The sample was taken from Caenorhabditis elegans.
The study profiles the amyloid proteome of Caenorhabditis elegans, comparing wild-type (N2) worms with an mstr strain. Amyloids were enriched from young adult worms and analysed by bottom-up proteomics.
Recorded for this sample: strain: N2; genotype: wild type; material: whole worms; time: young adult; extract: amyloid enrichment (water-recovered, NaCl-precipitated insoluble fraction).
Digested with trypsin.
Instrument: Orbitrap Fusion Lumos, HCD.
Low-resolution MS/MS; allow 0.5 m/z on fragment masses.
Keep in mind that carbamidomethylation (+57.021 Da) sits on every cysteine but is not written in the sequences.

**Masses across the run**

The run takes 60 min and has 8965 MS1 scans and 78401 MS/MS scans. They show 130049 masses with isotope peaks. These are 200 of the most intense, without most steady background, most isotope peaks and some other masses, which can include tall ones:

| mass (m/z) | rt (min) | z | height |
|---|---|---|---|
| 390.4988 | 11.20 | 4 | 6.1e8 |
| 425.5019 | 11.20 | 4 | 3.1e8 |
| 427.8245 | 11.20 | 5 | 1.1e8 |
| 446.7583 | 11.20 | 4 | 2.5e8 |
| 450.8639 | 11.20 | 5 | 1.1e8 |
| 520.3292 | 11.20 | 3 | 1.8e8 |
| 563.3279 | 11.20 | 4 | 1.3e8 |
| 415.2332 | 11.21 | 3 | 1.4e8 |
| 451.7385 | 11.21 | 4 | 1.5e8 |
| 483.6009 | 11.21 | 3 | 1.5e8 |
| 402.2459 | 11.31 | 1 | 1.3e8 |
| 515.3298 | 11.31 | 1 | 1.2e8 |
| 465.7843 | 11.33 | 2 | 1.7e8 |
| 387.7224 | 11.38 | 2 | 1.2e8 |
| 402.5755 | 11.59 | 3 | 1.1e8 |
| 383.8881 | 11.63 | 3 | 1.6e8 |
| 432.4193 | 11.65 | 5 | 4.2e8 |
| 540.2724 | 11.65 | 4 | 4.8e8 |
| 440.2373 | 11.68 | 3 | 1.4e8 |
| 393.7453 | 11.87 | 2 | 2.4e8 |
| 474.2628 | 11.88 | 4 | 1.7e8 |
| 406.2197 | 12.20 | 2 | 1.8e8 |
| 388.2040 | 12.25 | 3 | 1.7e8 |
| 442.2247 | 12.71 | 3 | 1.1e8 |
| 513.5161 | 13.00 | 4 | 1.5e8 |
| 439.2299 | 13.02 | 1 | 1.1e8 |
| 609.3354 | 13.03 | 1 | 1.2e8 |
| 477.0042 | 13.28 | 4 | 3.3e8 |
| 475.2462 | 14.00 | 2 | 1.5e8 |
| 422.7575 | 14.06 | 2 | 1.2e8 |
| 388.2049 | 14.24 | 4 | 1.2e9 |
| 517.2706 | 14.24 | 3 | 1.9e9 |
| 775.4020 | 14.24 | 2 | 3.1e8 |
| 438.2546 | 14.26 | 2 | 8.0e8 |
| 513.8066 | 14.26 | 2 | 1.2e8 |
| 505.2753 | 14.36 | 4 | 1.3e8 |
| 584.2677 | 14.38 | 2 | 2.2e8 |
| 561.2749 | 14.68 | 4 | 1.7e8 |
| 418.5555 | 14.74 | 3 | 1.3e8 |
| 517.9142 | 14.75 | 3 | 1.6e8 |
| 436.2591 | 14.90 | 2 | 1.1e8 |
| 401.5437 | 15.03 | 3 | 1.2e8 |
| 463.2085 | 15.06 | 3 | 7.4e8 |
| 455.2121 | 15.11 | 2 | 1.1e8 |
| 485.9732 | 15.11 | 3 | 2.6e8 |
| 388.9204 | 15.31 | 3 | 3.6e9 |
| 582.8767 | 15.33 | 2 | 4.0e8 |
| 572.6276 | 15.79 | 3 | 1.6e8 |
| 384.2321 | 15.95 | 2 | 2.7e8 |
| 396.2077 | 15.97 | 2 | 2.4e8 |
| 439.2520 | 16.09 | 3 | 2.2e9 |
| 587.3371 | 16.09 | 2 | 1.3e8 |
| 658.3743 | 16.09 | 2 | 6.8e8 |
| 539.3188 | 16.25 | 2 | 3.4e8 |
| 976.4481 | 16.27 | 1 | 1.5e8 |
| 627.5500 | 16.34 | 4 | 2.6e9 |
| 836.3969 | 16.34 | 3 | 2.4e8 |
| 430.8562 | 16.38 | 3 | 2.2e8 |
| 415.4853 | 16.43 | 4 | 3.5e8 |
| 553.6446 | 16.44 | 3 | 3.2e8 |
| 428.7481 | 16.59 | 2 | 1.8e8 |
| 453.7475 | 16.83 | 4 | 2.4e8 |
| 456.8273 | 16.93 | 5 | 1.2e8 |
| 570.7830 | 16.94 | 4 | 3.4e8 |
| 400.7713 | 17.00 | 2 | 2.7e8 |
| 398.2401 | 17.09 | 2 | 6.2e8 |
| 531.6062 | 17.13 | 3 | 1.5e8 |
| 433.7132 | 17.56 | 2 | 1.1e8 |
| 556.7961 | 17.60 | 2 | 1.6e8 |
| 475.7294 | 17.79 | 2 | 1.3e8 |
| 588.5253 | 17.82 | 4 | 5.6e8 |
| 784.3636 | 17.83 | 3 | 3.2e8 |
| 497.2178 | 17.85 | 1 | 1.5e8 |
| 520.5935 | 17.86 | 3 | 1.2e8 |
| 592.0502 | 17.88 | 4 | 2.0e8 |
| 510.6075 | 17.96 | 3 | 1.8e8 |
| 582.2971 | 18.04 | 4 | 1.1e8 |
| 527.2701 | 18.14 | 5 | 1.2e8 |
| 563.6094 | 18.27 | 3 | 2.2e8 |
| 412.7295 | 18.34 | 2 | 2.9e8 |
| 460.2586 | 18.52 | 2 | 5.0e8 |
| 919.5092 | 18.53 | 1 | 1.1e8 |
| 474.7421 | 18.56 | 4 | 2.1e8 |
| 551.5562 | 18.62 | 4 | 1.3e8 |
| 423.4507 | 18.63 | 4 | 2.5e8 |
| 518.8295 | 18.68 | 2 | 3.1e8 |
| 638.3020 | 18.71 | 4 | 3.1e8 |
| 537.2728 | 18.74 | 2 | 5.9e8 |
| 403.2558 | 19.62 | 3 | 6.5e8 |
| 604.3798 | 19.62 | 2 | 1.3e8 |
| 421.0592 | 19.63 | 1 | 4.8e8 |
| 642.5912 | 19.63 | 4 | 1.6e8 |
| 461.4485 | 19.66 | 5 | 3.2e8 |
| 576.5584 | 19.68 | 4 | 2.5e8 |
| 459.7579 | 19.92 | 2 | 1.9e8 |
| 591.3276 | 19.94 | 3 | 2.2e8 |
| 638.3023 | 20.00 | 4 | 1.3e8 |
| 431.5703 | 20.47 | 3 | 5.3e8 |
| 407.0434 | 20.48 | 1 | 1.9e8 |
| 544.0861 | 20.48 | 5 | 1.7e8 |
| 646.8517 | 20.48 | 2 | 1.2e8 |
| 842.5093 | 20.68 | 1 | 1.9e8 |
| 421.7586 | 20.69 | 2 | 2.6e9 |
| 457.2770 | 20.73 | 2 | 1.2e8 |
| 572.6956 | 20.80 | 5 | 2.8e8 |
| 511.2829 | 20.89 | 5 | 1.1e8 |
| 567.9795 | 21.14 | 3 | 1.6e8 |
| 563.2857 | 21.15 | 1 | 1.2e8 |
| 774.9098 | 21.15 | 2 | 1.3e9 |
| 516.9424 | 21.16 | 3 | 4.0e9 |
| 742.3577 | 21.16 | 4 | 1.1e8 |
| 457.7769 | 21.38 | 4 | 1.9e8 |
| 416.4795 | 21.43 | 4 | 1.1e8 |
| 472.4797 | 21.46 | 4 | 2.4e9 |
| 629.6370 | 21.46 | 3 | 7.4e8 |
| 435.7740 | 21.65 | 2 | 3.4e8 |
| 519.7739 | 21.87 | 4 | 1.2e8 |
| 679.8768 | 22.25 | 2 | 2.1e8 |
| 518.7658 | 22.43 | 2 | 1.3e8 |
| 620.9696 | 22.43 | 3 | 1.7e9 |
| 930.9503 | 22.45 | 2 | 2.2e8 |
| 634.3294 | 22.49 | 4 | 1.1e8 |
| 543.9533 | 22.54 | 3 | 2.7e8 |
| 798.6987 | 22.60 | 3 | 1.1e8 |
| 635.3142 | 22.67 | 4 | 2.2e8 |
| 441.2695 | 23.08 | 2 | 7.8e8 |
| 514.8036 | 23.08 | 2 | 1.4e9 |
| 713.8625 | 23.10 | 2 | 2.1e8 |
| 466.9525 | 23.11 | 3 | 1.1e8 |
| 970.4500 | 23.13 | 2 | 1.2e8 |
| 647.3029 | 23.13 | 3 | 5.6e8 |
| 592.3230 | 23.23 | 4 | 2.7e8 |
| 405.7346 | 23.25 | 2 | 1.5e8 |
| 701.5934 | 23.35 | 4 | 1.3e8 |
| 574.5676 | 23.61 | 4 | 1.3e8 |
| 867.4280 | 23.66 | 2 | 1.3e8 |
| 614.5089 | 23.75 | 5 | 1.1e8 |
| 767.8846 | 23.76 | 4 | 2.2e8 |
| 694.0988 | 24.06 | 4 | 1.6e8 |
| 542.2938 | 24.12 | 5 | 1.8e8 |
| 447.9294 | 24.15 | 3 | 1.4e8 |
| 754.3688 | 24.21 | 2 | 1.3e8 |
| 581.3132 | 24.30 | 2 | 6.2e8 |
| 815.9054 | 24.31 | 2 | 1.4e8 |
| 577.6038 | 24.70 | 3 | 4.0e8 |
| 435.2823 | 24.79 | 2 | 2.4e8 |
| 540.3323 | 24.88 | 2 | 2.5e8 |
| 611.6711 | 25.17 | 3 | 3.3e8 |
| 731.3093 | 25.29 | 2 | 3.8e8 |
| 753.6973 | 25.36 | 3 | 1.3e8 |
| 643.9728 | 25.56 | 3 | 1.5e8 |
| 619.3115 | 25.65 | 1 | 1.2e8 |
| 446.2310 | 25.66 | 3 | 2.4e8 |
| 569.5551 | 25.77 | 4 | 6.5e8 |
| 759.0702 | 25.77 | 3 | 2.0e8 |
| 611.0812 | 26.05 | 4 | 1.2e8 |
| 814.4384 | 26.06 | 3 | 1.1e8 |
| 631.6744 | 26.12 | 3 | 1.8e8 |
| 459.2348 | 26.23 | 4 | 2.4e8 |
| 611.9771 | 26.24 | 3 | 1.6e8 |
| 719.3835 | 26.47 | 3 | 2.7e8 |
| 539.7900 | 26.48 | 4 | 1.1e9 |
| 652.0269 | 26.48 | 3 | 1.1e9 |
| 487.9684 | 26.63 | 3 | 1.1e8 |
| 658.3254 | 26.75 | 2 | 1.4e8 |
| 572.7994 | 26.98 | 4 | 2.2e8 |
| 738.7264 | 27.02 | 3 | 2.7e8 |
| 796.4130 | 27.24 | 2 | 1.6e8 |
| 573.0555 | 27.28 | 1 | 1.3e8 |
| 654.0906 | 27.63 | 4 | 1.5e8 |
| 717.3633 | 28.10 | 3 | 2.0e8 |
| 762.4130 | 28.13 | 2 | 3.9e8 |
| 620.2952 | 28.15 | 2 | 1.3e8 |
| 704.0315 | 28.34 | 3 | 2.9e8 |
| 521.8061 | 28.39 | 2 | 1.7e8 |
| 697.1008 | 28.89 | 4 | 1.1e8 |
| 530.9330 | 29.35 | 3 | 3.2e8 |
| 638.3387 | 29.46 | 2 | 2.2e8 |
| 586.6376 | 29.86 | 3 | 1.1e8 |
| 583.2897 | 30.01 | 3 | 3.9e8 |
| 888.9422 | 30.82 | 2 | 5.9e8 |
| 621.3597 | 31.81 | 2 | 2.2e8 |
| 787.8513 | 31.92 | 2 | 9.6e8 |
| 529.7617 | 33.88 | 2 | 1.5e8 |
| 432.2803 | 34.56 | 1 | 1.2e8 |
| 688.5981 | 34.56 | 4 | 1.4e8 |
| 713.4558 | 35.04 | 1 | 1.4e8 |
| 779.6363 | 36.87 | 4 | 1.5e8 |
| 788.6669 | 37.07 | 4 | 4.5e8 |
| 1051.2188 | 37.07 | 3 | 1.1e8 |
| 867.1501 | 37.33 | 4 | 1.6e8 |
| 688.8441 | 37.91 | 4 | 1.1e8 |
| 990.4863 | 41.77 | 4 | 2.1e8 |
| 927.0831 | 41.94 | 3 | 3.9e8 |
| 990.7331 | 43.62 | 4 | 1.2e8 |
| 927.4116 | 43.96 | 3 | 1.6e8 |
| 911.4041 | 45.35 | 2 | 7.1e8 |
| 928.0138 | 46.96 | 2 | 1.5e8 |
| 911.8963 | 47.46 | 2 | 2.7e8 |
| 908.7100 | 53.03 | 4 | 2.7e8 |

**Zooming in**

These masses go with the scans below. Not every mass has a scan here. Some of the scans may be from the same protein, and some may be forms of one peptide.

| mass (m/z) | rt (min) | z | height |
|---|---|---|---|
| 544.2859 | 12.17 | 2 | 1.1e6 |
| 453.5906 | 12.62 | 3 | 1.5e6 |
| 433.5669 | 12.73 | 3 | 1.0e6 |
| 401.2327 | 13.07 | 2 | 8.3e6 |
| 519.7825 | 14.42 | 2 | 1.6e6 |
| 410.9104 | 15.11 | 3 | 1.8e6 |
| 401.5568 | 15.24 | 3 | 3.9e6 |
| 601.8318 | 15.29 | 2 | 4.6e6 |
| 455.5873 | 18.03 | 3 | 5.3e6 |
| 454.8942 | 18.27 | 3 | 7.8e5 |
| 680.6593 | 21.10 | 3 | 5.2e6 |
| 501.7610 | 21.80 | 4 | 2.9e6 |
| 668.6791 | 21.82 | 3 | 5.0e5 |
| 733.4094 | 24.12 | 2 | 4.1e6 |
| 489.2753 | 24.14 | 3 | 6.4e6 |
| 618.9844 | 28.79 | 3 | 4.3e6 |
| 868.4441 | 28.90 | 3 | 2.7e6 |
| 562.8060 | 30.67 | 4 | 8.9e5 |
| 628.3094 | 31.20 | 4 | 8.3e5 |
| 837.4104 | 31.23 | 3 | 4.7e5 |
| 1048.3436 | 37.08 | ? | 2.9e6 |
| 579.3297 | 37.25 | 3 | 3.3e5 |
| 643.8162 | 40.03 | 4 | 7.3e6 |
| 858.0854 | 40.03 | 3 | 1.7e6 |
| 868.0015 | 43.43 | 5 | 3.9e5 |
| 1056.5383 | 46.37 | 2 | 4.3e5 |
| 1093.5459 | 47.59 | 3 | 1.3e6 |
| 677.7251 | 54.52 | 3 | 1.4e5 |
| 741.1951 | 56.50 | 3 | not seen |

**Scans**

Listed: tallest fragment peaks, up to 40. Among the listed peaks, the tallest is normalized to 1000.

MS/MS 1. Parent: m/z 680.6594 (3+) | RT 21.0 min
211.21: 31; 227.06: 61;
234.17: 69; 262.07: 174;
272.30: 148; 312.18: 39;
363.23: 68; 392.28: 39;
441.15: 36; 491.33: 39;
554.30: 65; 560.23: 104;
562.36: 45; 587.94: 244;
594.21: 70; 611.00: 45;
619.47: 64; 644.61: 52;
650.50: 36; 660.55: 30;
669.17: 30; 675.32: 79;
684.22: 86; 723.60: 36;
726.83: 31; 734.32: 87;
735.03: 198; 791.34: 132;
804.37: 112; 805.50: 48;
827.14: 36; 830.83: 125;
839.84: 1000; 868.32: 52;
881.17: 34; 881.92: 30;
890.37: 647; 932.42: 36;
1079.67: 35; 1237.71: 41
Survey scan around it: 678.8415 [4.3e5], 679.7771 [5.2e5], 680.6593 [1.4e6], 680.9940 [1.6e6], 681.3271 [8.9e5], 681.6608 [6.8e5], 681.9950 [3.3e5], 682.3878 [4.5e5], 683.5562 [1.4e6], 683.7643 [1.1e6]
Interpreted peaks:
a2	234.17
b2	262.07
b3	363.23
y3	392.28
y4	491.33
y16³⁺	560.23
y5	562.36
y13²⁺	684.22
y14²⁺	734.32
y15²⁺	791.34
y8	804.37
y8 M+1	805.50
y16-H2O²⁺ or y16-NH3²⁺	830.83
y16²⁺	839.84
y17-H2O²⁺	881.17
y17²⁺	890.37
y9	932.42
y10	1079.67
y12	1237.71
Candidate sequences: {"TCTPLTEGTFKGNAAVGCR": "99%"}
From: Protein sleepless (C15H9.9, Q18032)

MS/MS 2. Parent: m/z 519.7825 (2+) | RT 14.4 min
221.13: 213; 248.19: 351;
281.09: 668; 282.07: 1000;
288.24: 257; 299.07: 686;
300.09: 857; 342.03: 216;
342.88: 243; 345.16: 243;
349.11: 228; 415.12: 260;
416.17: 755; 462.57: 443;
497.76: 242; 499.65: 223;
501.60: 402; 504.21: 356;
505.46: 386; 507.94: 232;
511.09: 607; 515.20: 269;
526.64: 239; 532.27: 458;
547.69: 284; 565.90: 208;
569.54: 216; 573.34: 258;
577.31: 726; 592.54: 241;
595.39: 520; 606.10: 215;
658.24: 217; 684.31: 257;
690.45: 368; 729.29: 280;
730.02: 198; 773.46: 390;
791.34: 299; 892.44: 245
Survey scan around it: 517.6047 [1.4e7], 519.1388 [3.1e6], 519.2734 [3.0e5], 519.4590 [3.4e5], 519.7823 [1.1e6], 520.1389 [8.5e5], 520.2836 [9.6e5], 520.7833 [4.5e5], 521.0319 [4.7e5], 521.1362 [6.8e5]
Interpreted peaks:
y2	248.19
y3	349.11
y4	462.57
parent-H2O²⁺	511.09
y5	577.31
b6	690.45
b7-H2O	773.46
b7	791.34
b8	892.44
Candidate sequences: {"FRTGDITTK": "98%"}
From: Propionyl-CoA carboxylase alpha chain, mitochondrial (pcca-1, Q19842)

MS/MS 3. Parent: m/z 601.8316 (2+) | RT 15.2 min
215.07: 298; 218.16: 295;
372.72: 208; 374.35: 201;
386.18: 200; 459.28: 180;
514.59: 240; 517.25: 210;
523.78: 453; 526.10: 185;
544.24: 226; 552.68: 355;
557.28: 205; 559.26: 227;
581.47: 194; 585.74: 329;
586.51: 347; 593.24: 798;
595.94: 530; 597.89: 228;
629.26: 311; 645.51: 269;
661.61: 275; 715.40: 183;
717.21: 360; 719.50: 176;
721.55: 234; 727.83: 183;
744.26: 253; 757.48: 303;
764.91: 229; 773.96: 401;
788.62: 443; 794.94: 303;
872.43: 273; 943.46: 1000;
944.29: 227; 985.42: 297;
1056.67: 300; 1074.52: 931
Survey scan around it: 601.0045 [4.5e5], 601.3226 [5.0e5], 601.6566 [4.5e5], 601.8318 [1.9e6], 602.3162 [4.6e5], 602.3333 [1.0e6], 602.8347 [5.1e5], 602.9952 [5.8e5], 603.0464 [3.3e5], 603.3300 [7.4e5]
Interpreted peaks:
y2	218.16
b7²⁺	372.72
y4	459.28
b5-NH3	557.28
parent-H2O²⁺	593.24
y6	629.26
b6	645.51
b7	744.26
y7	757.48
b8	872.43
y9	943.46
y9 M+1	944.29
b9	985.42
b10	1056.67
y10	1074.52
Candidate sequences: {"KMGEQAVQLAK": "99%"}
From: Propionyl-CoA carboxylase alpha chain, mitochondrial (pcca-1, Q19842)

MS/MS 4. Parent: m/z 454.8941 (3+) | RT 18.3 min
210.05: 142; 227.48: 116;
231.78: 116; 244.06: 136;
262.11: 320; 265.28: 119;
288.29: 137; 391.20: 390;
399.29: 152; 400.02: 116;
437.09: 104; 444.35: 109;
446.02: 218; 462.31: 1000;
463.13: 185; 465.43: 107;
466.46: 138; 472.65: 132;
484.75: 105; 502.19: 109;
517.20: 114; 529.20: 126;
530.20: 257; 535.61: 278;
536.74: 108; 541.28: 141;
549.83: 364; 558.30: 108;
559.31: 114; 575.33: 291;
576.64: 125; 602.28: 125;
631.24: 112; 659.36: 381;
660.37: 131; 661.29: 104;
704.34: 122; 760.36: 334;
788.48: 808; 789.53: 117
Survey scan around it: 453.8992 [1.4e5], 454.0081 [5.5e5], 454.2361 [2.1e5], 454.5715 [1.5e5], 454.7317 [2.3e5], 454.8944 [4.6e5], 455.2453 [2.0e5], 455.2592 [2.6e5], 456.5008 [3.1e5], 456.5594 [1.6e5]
Interpreted peaks:
y4²⁺	231.78
y2	262.11
y5²⁺	288.29
y3	391.20
b3	399.29
y4	462.31
y4 M+1	463.13
b4	530.20
y5-NH3	558.30
y5	575.33
b5	659.36
b5 M+1	660.37
y6	704.34
b6	788.48
b6 M+1	789.53
Candidate sequences: {"IREMEELAESR": "99%"}
From: Mitochondrial import receptor subunit tomm-70 (tomm-70, Q02335)

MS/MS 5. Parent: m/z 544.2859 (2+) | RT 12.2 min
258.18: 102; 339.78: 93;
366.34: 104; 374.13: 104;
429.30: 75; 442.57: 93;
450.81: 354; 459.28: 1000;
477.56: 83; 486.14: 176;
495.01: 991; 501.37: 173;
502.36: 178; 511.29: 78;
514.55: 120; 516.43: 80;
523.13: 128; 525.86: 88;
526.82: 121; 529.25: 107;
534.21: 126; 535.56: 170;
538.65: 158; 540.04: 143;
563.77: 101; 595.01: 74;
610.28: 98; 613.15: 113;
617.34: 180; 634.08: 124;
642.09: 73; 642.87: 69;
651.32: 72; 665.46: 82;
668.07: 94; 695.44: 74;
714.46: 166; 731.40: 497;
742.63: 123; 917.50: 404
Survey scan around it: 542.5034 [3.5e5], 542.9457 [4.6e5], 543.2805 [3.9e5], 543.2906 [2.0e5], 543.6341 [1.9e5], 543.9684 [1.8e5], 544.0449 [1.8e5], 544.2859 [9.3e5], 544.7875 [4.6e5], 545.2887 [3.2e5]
Interpreted peaks:
y6²⁺	366.34
y3	374.13
y7²⁺	459.28
y8²⁺	495.01
y4	502.36
parent-H2O²⁺	535.56
y5	617.34
b6	714.46
y6	731.40
y7	917.50
Candidate sequences: {"VAWNDKQAR": "99%"}
From: Propionyl-CoA carboxylase alpha chain, mitochondrial (pcca-1, Q19842)

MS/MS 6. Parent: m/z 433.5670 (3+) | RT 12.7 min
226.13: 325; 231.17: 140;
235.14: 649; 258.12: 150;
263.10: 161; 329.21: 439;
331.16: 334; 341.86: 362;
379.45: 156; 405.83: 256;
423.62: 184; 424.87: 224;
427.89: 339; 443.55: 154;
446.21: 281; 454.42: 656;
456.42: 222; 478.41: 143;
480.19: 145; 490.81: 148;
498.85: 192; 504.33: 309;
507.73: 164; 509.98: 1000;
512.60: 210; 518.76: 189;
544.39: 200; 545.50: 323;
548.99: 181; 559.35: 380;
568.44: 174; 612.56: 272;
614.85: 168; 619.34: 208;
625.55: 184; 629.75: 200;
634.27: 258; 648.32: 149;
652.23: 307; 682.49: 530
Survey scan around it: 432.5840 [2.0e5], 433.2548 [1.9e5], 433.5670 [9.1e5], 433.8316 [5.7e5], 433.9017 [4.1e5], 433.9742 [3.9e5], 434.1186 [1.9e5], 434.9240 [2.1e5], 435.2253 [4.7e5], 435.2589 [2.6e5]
Interpreted peaks:
a2	235.14
b2	263.10
y3	331.16
y6²⁺	341.86
y10³⁺	379.45
y7²⁺	405.83
y4	446.21
y8²⁺	454.42
y9²⁺	518.76
y5	545.50
y10²⁺	568.44
y6	682.49
Candidate sequences: {"YVEPKHVDGVR": "99%"}
From: Propionyl-CoA carboxylase alpha chain, mitochondrial (pcca-1, Q19842)

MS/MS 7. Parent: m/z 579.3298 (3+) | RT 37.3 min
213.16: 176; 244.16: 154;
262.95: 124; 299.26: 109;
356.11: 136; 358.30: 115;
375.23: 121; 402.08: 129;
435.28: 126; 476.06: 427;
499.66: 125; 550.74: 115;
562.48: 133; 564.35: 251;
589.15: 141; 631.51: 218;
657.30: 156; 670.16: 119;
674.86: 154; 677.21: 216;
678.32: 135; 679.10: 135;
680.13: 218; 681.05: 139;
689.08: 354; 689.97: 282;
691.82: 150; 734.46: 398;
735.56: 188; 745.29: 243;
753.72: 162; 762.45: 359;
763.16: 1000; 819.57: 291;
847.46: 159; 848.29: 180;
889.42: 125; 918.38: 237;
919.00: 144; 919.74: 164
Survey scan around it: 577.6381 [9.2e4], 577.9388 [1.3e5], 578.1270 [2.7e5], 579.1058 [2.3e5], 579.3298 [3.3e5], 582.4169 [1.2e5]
Interpreted peaks:
b2	213.16
y3	435.28
y4	564.35
y11²⁺	631.51
y5	677.21
y12²⁺	689.08
y6	734.46
y6 M+1	735.56
y13²⁺	762.45
y7	847.46
b8	889.42
y8	918.38
Candidate sequences: {"VLFDTNKAIGIEFIR": "99%"}
From: Glucose-methanol-choline oxidoreductase N-terminal domain-containing protein (chdh-1, Q18429)

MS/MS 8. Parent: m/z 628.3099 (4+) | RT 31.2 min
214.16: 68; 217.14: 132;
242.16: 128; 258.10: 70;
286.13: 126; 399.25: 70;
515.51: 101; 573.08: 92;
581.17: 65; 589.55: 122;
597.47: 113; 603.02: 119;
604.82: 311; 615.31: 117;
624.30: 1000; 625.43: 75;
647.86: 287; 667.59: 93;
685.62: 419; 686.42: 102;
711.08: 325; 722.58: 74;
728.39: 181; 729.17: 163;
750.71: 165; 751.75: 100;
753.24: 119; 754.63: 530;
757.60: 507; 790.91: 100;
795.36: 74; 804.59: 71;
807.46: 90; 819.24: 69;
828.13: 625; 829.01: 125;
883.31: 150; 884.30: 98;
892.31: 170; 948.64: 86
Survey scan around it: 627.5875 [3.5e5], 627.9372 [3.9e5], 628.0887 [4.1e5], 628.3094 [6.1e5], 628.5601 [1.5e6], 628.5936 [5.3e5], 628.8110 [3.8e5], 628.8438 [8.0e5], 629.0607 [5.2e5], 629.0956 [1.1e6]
Interpreted peaks:
a3	258.10
b3	286.13
b4	399.25
b11²⁺	589.55
y10²⁺	603.02
b6	615.31
y11²⁺	667.59
y12²⁺	711.08
b7	728.39
y13²⁺	754.63
y14²⁺	828.13
y15²⁺	892.31
y16²⁺	948.64
Candidate sequences: {"N(+0.98)GLISEIQFSSEDAEWSKNAKR": "85%", "none of these": "15%"}
From: Vitellogenin-5 (vit-5, P06125)

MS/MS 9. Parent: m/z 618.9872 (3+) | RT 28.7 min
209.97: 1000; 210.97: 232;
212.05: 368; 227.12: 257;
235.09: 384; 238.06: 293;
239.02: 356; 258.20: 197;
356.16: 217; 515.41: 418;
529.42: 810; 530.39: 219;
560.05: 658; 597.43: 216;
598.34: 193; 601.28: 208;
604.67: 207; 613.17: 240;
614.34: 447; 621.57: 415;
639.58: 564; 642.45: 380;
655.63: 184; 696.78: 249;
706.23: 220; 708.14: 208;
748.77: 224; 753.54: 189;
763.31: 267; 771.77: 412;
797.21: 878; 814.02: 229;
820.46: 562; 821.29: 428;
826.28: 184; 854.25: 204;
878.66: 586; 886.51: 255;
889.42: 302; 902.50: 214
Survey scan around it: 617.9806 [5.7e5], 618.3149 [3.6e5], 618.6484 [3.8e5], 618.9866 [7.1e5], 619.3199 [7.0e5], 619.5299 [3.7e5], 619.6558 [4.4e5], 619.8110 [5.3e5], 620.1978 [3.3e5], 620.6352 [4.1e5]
Interpreted peaks:
b6²⁺	356.16
y5	529.42
y5 M+1	530.39
b5-NH3	597.43
parent-H2O³⁺	613.17
b5	614.34
y11²⁺	621.57
y6	642.45
y7-H2O	753.54
y8	886.51
Candidate sequences: {"WKADIPEEDELPITAK": "90%"}
From: Uncharacterized protein T09A5.5 (T09A5.5, P45965)

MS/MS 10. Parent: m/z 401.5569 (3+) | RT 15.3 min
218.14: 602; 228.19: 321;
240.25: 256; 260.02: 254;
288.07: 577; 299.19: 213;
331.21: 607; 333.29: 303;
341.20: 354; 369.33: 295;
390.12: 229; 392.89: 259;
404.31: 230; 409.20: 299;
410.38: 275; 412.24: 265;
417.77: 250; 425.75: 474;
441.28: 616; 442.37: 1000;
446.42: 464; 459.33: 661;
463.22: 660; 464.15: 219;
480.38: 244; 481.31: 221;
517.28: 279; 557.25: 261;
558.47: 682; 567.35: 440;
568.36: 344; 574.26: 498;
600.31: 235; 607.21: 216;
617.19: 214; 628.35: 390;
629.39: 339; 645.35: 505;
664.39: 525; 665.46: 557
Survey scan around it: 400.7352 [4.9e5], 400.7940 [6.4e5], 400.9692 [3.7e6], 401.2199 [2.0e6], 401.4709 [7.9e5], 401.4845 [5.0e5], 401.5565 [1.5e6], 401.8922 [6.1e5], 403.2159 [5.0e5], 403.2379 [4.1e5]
The same neutral mass as scan 3, at another charge and at about the same time. The peaks in common include that scan's b6, y2 and y4.
Interpreted peaks:
y2	218.14
b2	260.02
b3-H2O	299.19
y3	331.21
y4-H2O	441.28
y4	459.33
y5	558.47
b5	574.26
b6	645.35
Candidate sequences: {"KMGEQAVQLAK": "99%"}
From: Propionyl-CoA carboxylase alpha chain, mitochondrial (pcca-1, Q19842)

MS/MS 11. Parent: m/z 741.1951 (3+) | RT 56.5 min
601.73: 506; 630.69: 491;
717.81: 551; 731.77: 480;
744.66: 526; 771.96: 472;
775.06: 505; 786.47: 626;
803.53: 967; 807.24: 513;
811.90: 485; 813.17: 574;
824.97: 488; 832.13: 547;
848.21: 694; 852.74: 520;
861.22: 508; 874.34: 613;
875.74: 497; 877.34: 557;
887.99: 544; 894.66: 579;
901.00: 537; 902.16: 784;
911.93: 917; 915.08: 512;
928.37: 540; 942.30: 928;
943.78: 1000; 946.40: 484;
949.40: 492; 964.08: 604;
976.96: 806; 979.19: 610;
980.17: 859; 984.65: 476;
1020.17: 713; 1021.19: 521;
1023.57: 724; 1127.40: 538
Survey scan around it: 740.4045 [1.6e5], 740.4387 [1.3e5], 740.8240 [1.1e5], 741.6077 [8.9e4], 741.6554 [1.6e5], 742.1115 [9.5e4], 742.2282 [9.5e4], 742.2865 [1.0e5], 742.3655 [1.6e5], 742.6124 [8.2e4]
Interpreted peaks: -
Candidate sequences: unidentified

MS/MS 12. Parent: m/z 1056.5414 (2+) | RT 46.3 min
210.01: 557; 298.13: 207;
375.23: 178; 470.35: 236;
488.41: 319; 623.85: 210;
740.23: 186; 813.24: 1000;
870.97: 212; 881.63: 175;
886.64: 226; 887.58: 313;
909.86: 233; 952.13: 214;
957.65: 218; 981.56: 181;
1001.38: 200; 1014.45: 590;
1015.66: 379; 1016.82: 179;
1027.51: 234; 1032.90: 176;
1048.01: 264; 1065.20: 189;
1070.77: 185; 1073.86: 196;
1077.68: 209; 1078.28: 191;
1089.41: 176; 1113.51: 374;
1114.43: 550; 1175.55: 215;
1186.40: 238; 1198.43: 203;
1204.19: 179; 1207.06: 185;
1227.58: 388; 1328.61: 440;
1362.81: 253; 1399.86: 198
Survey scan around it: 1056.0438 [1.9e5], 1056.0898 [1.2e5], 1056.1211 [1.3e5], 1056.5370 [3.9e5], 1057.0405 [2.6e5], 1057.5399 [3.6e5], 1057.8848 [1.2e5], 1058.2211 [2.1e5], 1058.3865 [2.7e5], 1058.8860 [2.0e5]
Interpreted peaks:
b5-H2O	470.35
b5	488.41
y15²⁺	813.24
y7 or b9	886.64
y8	957.65
b10-H2O	981.56
y9	1014.45
parent-H2O²⁺	1048.01
a11	1070.77
y10	1113.51
Candidate sequences: {"LTGTDPEATIVGAFAMFDKK": "90%"}
From: Myosin regulatory light chain 2 (mlc-2, P19626)

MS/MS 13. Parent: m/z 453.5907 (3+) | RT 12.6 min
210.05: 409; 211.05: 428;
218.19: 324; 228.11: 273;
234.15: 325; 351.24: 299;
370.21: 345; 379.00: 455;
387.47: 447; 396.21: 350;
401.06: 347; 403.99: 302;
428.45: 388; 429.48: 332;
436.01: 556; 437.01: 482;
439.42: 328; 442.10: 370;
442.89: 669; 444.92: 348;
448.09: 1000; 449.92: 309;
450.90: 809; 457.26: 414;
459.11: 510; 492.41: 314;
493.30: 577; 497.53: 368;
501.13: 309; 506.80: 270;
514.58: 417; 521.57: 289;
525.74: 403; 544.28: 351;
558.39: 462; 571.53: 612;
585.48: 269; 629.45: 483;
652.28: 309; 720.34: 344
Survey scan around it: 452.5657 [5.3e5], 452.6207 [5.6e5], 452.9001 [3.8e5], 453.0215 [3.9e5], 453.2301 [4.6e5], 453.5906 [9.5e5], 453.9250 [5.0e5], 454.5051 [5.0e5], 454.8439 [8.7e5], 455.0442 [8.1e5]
Relative to scan 3, the neutral mass is about 156.10 Da heavier. The peaks in common include scan 3's y2 and y6. Shifted by that mass, divided by the ion's charge: that scan's b7²⁺ to 450.90 (b8²⁺ here).
Interpreted peaks:
y2	218.19
b4-H2O²⁺	228.11
b8²⁺	450.90
y5	558.39
b10²⁺	571.53
b5-NH3	585.48
y6	629.45
Candidate sequences: {"RKMGEQAVQLAK": "99%"}
From: Propionyl-CoA carboxylase alpha chain, mitochondrial (pcca-1, Q19842)

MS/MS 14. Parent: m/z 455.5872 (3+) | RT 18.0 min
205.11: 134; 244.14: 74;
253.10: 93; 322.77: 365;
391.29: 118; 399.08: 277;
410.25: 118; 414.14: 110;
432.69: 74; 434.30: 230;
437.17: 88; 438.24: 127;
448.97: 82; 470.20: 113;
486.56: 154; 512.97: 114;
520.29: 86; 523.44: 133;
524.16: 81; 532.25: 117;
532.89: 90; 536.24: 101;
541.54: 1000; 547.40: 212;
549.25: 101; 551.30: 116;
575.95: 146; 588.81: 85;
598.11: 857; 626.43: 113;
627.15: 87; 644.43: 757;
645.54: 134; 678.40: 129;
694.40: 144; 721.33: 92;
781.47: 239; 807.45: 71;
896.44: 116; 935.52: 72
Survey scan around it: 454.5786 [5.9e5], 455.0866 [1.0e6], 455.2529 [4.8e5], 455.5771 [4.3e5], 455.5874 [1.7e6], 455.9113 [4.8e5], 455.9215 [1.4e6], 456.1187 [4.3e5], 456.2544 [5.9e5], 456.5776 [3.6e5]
Interpreted peaks:
y5²⁺	322.77
y6²⁺	391.29
y10³⁺	399.08
y3	434.30
y7²⁺	448.97
y8²⁺	512.97
y9²⁺	541.54
y4	547.40
y10²⁺	598.11
y5-H2O	626.43
y5	644.43
y5 M+1	645.54
b7	721.33
y6	781.47
y7	896.44
Candidate sequences: {"GLLGKDHPLQMR": "99%"}
From: 2-hydroxyacyl-CoA lyase 2 (T26C12.1, O61856)

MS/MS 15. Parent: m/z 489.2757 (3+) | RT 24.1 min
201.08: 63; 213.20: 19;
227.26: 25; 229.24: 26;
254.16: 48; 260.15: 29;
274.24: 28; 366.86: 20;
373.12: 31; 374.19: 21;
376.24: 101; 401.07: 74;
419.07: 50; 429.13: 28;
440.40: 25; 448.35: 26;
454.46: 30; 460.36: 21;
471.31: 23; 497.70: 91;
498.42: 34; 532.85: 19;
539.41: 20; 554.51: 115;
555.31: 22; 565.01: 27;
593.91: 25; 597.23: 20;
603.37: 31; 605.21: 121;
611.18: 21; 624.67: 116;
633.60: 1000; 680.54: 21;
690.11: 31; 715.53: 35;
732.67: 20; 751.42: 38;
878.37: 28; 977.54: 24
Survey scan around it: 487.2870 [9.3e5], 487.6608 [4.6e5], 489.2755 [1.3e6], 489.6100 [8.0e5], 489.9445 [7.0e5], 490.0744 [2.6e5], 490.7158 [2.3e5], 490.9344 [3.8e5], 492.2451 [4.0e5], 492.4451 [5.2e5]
Interpreted peaks:
b2	201.08
y6²⁺	366.86
y7²⁺	448.35
y8²⁺	497.70
y9²⁺	554.51
y10²⁺	605.21
y11-H2O²⁺ or y11-NH3²⁺	624.67
y11²⁺	633.60
y12²⁺	690.11
Candidate sequences: {"SLGTIVYNTVSRR": "99%"}
From: Complex III subunit 9 (C14B9.10, Q8MNV8)

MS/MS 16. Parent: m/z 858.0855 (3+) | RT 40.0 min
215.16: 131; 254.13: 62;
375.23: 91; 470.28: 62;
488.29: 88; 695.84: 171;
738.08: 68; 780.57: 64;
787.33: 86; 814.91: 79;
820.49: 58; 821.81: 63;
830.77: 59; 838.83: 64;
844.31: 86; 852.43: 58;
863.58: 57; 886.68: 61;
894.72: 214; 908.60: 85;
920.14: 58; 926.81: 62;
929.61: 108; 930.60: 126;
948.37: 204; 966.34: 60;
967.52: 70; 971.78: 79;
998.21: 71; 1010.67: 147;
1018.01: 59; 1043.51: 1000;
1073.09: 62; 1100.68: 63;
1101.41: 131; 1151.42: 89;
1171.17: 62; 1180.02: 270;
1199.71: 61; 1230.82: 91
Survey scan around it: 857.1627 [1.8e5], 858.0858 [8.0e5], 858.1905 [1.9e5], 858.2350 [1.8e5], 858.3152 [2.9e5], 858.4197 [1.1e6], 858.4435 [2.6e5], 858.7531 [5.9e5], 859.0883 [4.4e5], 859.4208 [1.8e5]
Interpreted peaks:
b2	215.16
b3-H2O	254.13
b5-H2O	470.28
b5	488.29
y19³⁺	695.84
y13²⁺	738.08
y14²⁺	787.33
y23³⁺	820.49
y15²⁺	844.31
parent-H2O³⁺	852.43
y16²⁺	894.72
y19²⁺	1043.51
y20²⁺	1100.68
y21²⁺	1151.42
y22²⁺	1180.02
y10	1199.71
Candidate sequences: {"LTGTDPEATIVGAFAMFDKKDCGK": "90%"}
From: Myosin regulatory light chain 2 (mlc-2, P19626)

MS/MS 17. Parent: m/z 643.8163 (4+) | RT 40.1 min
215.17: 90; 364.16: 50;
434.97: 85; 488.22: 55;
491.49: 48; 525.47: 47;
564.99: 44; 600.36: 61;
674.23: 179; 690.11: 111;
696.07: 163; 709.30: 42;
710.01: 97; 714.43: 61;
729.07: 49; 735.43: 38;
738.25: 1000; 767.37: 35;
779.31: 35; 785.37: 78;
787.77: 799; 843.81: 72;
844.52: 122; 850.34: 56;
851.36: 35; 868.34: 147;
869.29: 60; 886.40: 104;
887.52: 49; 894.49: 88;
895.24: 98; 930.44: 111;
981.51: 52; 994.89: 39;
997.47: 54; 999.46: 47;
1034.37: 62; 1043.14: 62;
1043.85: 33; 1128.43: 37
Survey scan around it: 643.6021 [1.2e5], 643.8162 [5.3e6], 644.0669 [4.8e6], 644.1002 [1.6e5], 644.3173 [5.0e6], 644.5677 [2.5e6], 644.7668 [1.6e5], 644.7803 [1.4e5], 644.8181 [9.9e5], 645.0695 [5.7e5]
Same neutral mass as scan 16, at another charge and at about the same time. The peaks in common include scan 16's b2, b5, y13²⁺, y14²⁺, y15²⁺, y16²⁺, y19²⁺ and y19³⁺.
Interpreted peaks:
b2	215.17
y3	364.16
b5	488.22
y9²⁺	564.99
y10²⁺	600.36
y11²⁺	674.23
y19³⁺	696.07
y12²⁺	709.30
y6	735.43
y13²⁺	738.25
b8-H2O	767.37
b8	785.37
y14²⁺	787.77
y15²⁺	843.81
y7	850.34
y7 M+1	851.36
b9-H2O	868.34
b9-H2O M+1	869.29
b9	886.40
b9 M+1	887.52
y16²⁺	894.49
y17²⁺	930.44
b10-H2O	981.51
y8	997.47
b10	999.46
y19²⁺	1043.14
y9	1128.43
Candidate sequences: {"LTGTDPEATIVGAFAMFDKKDCGK": "99%"}
From: Myosin regulatory light chain 2 (mlc-2, P19626)

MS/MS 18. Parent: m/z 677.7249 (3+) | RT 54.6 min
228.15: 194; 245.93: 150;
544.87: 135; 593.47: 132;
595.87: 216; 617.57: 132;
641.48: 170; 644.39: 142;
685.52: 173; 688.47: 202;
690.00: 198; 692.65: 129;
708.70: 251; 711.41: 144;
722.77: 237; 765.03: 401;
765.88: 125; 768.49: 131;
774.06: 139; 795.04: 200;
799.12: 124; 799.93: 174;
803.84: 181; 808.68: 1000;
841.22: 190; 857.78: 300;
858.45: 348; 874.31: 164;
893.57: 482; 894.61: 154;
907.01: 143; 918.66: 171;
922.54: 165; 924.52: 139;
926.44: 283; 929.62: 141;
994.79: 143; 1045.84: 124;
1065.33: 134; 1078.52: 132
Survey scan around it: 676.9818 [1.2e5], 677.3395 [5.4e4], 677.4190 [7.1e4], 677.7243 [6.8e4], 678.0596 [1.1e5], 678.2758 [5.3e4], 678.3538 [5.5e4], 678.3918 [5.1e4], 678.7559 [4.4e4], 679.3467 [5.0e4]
Interpreted peaks:
b3	245.93
y7	685.52
y14²⁺	765.03
y15²⁺	808.68
y16²⁺	858.45
y17²⁺	893.57
y9	926.44
Candidate sequences: {"SGTAVSLNDFIIKAAALALR": "90%"}
From: 2-oxoacid dehydrogenase acyltransferase catalytic domain-containing protein (dlat-2, O45279)

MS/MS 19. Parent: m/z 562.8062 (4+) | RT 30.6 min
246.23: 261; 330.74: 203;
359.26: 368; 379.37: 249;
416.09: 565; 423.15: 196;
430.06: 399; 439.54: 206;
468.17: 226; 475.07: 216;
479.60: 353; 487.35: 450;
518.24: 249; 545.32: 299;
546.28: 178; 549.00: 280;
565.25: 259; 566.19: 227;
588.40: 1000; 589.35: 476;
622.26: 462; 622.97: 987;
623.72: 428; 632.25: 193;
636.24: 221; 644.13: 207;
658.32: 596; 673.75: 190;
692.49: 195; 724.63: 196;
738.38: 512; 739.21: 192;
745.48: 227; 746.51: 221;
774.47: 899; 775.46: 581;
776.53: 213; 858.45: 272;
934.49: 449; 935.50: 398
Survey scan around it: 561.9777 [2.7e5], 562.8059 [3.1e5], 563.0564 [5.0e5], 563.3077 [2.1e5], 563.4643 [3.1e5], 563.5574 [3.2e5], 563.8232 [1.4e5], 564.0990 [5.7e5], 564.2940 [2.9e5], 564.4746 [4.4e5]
Interpreted peaks:
y2	246.23
y3	359.26
b3	379.37
b8²⁺	430.06
b9²⁺	479.60
y4	487.35
b11²⁺	565.25
y5	588.40
y5 M+1	589.35
b12²⁺	622.26
b13²⁺	658.32
b14²⁺	738.38
b7	745.48
y6	774.47
y6 M+1	775.46
y7	934.49
Candidate sequences: {"HKLPVIGIVGNDACWTQIAR": "99%"}
From: 2-hydroxyacyl-CoA lyase 2 (T26C12.1, O61856)

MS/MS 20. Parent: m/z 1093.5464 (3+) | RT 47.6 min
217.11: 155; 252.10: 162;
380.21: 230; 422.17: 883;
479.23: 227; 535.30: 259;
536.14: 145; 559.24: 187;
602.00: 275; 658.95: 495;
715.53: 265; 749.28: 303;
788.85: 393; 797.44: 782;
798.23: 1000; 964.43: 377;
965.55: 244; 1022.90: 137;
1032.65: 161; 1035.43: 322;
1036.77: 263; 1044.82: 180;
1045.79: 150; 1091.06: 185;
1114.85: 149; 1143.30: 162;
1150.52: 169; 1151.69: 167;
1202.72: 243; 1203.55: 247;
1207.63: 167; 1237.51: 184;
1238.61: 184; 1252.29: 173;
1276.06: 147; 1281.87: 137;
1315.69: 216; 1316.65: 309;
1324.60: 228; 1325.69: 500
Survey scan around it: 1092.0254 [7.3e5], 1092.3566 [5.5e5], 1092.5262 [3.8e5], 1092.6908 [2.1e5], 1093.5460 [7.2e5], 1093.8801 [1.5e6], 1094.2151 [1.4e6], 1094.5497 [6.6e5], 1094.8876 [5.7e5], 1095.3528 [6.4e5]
Interpreted peaks:
b2	217.11
b3	380.21
y3	422.17
b4	479.23
y4	535.30
b10²⁺	602.00
y6	749.28
y15²⁺	797.44
y8	964.43
y8 M+1	965.55
b8	1032.65
y9	1035.43
y10	1150.52
b10	1202.72
y11	1237.51
b11	1315.69
y12	1324.60
Candidate sequences: {"SEYVYKFDGLLLSGLPTASSDASQTLISCR": "99%"}
From: Vitellogenin-5 (vit-5, P06125)

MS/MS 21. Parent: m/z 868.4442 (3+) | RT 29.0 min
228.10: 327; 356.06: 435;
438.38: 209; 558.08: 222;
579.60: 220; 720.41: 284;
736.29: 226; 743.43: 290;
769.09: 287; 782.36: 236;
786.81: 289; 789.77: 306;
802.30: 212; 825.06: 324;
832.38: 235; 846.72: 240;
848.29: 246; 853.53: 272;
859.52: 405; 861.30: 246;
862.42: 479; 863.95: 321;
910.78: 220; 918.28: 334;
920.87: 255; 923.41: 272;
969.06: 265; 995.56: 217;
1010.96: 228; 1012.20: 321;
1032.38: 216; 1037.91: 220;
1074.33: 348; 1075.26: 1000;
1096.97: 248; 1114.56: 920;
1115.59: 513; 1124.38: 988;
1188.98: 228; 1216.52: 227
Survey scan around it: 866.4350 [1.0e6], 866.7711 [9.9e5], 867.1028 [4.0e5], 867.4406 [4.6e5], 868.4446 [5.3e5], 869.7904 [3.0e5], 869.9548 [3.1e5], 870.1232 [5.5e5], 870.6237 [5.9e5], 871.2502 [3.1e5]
Interpreted peaks:
b2	228.10
b3	356.06
y12-H2O²⁺	720.41
y6	802.30
parent-H2O³⁺	862.42
y18²⁺	1075.26
y19²⁺	1124.38
y20²⁺	1188.98
y10	1216.52
Candidate sequences: {"LNQVNVVSEYKLTPESEYTFSR": "30%", "LNQVNVVSEYKLTPQSEYTFSR as its M+1 isotope": "30%", "none of these": "40%"}

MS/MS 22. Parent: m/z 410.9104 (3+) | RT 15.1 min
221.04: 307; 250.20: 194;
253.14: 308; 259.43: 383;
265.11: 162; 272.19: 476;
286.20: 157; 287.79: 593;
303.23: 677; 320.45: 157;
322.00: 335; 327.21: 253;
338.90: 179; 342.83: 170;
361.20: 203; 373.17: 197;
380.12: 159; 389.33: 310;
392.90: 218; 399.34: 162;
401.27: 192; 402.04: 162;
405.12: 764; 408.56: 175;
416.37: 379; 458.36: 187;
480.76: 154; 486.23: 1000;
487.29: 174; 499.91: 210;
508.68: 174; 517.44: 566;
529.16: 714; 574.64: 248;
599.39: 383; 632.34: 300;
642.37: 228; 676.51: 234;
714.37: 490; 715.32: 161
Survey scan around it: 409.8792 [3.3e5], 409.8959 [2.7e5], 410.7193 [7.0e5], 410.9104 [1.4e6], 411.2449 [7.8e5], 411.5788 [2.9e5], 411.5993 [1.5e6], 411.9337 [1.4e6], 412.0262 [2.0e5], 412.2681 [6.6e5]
Interpreted peaks:
b2-NH3	253.14
y4²⁺	259.43
y2-NH3	286.20
y2	303.23
b7-H2O²⁺ or y3-NH3	399.34
parent-H2O³⁺	405.12
b7²⁺	408.56
y3	416.37
b4	486.23
b4 M+1	487.29
y4	517.44
b9²⁺	529.16
b5	599.39
y5	632.34
b6	714.37
b6 M+1	715.32
Candidate sequences: {"LRSELDTLKR": "90%"}

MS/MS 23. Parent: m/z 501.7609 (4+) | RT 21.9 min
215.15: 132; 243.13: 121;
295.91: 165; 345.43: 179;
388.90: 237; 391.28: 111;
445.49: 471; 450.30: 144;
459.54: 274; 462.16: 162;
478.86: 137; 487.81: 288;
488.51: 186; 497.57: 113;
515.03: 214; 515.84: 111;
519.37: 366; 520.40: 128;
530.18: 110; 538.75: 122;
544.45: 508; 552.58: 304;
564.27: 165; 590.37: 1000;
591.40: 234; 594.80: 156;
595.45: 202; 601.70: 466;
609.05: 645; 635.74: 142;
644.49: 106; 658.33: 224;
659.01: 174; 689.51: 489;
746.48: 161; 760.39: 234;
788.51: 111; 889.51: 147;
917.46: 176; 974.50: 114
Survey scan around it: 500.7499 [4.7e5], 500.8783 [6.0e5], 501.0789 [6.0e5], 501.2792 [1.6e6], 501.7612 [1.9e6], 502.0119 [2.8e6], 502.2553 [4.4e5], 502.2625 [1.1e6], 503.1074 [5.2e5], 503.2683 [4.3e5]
Interpreted peaks:
y5²⁺	295.91
y6²⁺	345.43
y8²⁺ or b7²⁺	459.54
y9-H2O²⁺	478.86
y9²⁺	487.81
parent-H2O⁴⁺	497.57
y4	519.37
y4 M+1	520.40
y10²⁺ or b9²⁺	544.45
y5	590.37
y5 M+1	591.40
b10²⁺	609.05
b11²⁺	658.33
y6	689.51
y7	788.51
b7 or y8	917.46
y9	974.50
Candidate sequences: {"HMKDEYLIGEVVASERK": "99%"}
From: Cytochrome b5 (cytb-5.1, Q93315)

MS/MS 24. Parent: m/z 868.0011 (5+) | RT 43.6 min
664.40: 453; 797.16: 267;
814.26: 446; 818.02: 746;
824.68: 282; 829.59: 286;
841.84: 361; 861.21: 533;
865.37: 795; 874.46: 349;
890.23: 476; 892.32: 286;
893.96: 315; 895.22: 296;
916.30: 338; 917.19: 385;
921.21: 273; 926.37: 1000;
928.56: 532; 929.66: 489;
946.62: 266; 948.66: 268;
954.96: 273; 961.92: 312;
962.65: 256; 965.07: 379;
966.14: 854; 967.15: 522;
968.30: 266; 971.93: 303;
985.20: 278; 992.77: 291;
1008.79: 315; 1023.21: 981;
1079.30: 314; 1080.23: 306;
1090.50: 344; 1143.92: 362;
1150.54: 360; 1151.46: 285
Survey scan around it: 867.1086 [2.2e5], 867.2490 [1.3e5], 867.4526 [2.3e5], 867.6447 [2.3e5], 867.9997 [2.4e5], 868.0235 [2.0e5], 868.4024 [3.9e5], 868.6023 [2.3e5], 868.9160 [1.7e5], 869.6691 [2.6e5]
Interpreted peaks:
b17²⁺	966.14
b19²⁺	1079.30
b20²⁺	1143.92
Candidate sequences: {"VFDVTKFLDEHPGGCEVLLEQAGSDGTEAFEDVGHSTDAR as its M+1 isotope": "55%", "none of these": "45%"}
From: Cytochrome b5 (cytb-5.1, Q93315), if the peptide is right

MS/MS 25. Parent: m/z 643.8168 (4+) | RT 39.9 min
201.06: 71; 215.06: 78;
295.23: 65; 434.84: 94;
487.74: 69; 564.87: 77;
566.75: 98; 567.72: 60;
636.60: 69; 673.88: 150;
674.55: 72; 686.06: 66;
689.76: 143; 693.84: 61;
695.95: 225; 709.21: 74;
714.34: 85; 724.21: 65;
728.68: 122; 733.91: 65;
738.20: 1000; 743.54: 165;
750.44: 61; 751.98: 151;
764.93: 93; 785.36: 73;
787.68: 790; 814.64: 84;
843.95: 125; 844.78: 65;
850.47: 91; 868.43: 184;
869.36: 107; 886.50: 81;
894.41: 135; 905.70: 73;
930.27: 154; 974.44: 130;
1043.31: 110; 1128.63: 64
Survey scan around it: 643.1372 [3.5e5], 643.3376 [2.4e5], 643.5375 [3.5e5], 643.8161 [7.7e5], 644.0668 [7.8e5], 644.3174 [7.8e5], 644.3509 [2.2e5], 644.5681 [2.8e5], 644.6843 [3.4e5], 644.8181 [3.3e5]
The same precursor as scan 17 and at about the same time. Shared peaks include that scan's y12²⁺, y13²⁺, y14²⁺, y15²⁺, y16²⁺, y17²⁺, y19²⁺ and y19³⁺.
Interpreted peaks:
b2	215.06
y9²⁺	564.87
y11²⁺	673.88
y19³⁺	695.95
y12²⁺	709.21
b7	714.34
y13²⁺	738.20
b8	785.36
y14²⁺	787.68
y15²⁺	843.95
y7	850.47
b9-H2O	868.43
b9-H2O M+1	869.36
b9	886.50
y16²⁺	894.41
y17²⁺	930.27
b19-H2O²⁺	974.44
y19²⁺	1043.31
y9	1128.63
Candidate sequences: {"LTGTDPEATIVGAFAMFDKKDCGK": "99%"}
From: Myosin regulatory light chain 2 (mlc-2, P19626)

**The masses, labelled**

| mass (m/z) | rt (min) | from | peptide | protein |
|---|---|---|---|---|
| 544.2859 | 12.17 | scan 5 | VAWNDKQAR | pcca-1 |
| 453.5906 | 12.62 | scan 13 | RKMGEQAVQLAK | pcca-1 |
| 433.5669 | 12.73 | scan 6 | YVEPKHVDGVR | pcca-1 |
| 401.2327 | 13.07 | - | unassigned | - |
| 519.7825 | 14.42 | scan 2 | FRTGDITTK | pcca-1 |
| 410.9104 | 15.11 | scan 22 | LRSELDTLKR | - |
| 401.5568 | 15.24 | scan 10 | KMGEQAVQLAK | pcca-1 |
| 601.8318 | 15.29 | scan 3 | KMGEQAVQLAK | pcca-1 |
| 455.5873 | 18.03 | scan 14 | GLLGKDHPLQMR | T26C12.1 |
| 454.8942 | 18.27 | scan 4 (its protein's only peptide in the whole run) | IREMEELAESR | tomm-70 (rests on one peptide) |
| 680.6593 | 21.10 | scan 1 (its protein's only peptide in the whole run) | TCTPLTEGTFKGNAAVGCR | C15H9.9 (rests on one peptide) |
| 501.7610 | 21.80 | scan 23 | HMKDEYLIGEVVASERK | cytb-5.1 |
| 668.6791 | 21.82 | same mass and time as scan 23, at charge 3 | HMKDEYLIGEVVASERK | cytb-5.1 |
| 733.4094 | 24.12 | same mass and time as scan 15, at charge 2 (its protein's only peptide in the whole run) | SLGTIVYNTVSRR | C14B9.10 (rests on one peptide) |
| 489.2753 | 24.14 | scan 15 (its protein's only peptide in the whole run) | SLGTIVYNTVSRR | C14B9.10 (rests on one peptide) |
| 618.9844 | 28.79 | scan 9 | WKADIPEEDELPITAK | T09A5.5 |
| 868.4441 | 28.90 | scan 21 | LNQVNVVSEYKLTPESEYTFSR (only a guess) | - |
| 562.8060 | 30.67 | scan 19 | HKLPVIGIVGNDACWTQIAR | T26C12.1 |
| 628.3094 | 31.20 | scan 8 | N(+0.98)GLISEIQFSSEDAEWSKNAKR | vit-5 |
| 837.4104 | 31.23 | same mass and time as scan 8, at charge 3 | N(+0.98)GLISEIQFSSEDAEWSKNAKR | vit-5 |
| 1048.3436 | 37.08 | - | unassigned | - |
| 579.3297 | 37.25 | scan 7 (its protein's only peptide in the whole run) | VLFDTNKAIGIEFIR | chdh-1 (rests on one peptide) |
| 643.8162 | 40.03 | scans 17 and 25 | LTGTDPEATIVGAFAMFDKKDCGK | mlc-2 |
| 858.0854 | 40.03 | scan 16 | LTGTDPEATIVGAFAMFDKKDCGK | mlc-2 |
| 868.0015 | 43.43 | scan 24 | VFDVTKFLDEHPGGCEVLLEQAGSDGTEAFEDVGHSTDAR as its M+1 isotope (uncertain) | cytb-5.1, if the peptide is right |
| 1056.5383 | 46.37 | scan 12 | LTGTDPEATIVGAFAMFDKK | mlc-2 |
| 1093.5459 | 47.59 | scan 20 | SEYVYKFDGLLLSGLPTASSDASQTLISCR | vit-5 |
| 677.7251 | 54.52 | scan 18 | SGTAVSLNDFIIKAAALALR | dlat-2 |
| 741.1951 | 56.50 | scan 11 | unassigned | - |

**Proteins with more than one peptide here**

- Scans 2, 3, 5, 6, 10 and 13: 5 peptides of Propionyl-CoA carboxylase alpha chain, mitochondrial (pcca-1, Q19842). These scans cover residues 217-225, 300-311, 406-416 and 480-488 of its 724 residues.
- Scans 8 and 20: 2 peptides of Vitellogenin-5 (vit-5, P06125). These scans cover residues 28-57 and 117-138 of its 1603 residues.
- Scans 12, 16, 17 and 25: 2 peptides of Myosin regulatory light chain 2 (mlc-2, P19626). These scans cover residues 89-112 of its 170 residues.
- Scans 14 and 19: 2 peptides of 2-hydroxyacyl-CoA lyase 2 (T26C12.1, O61856). These scans cover residues 327-338 and 544-563 of its 640 residues.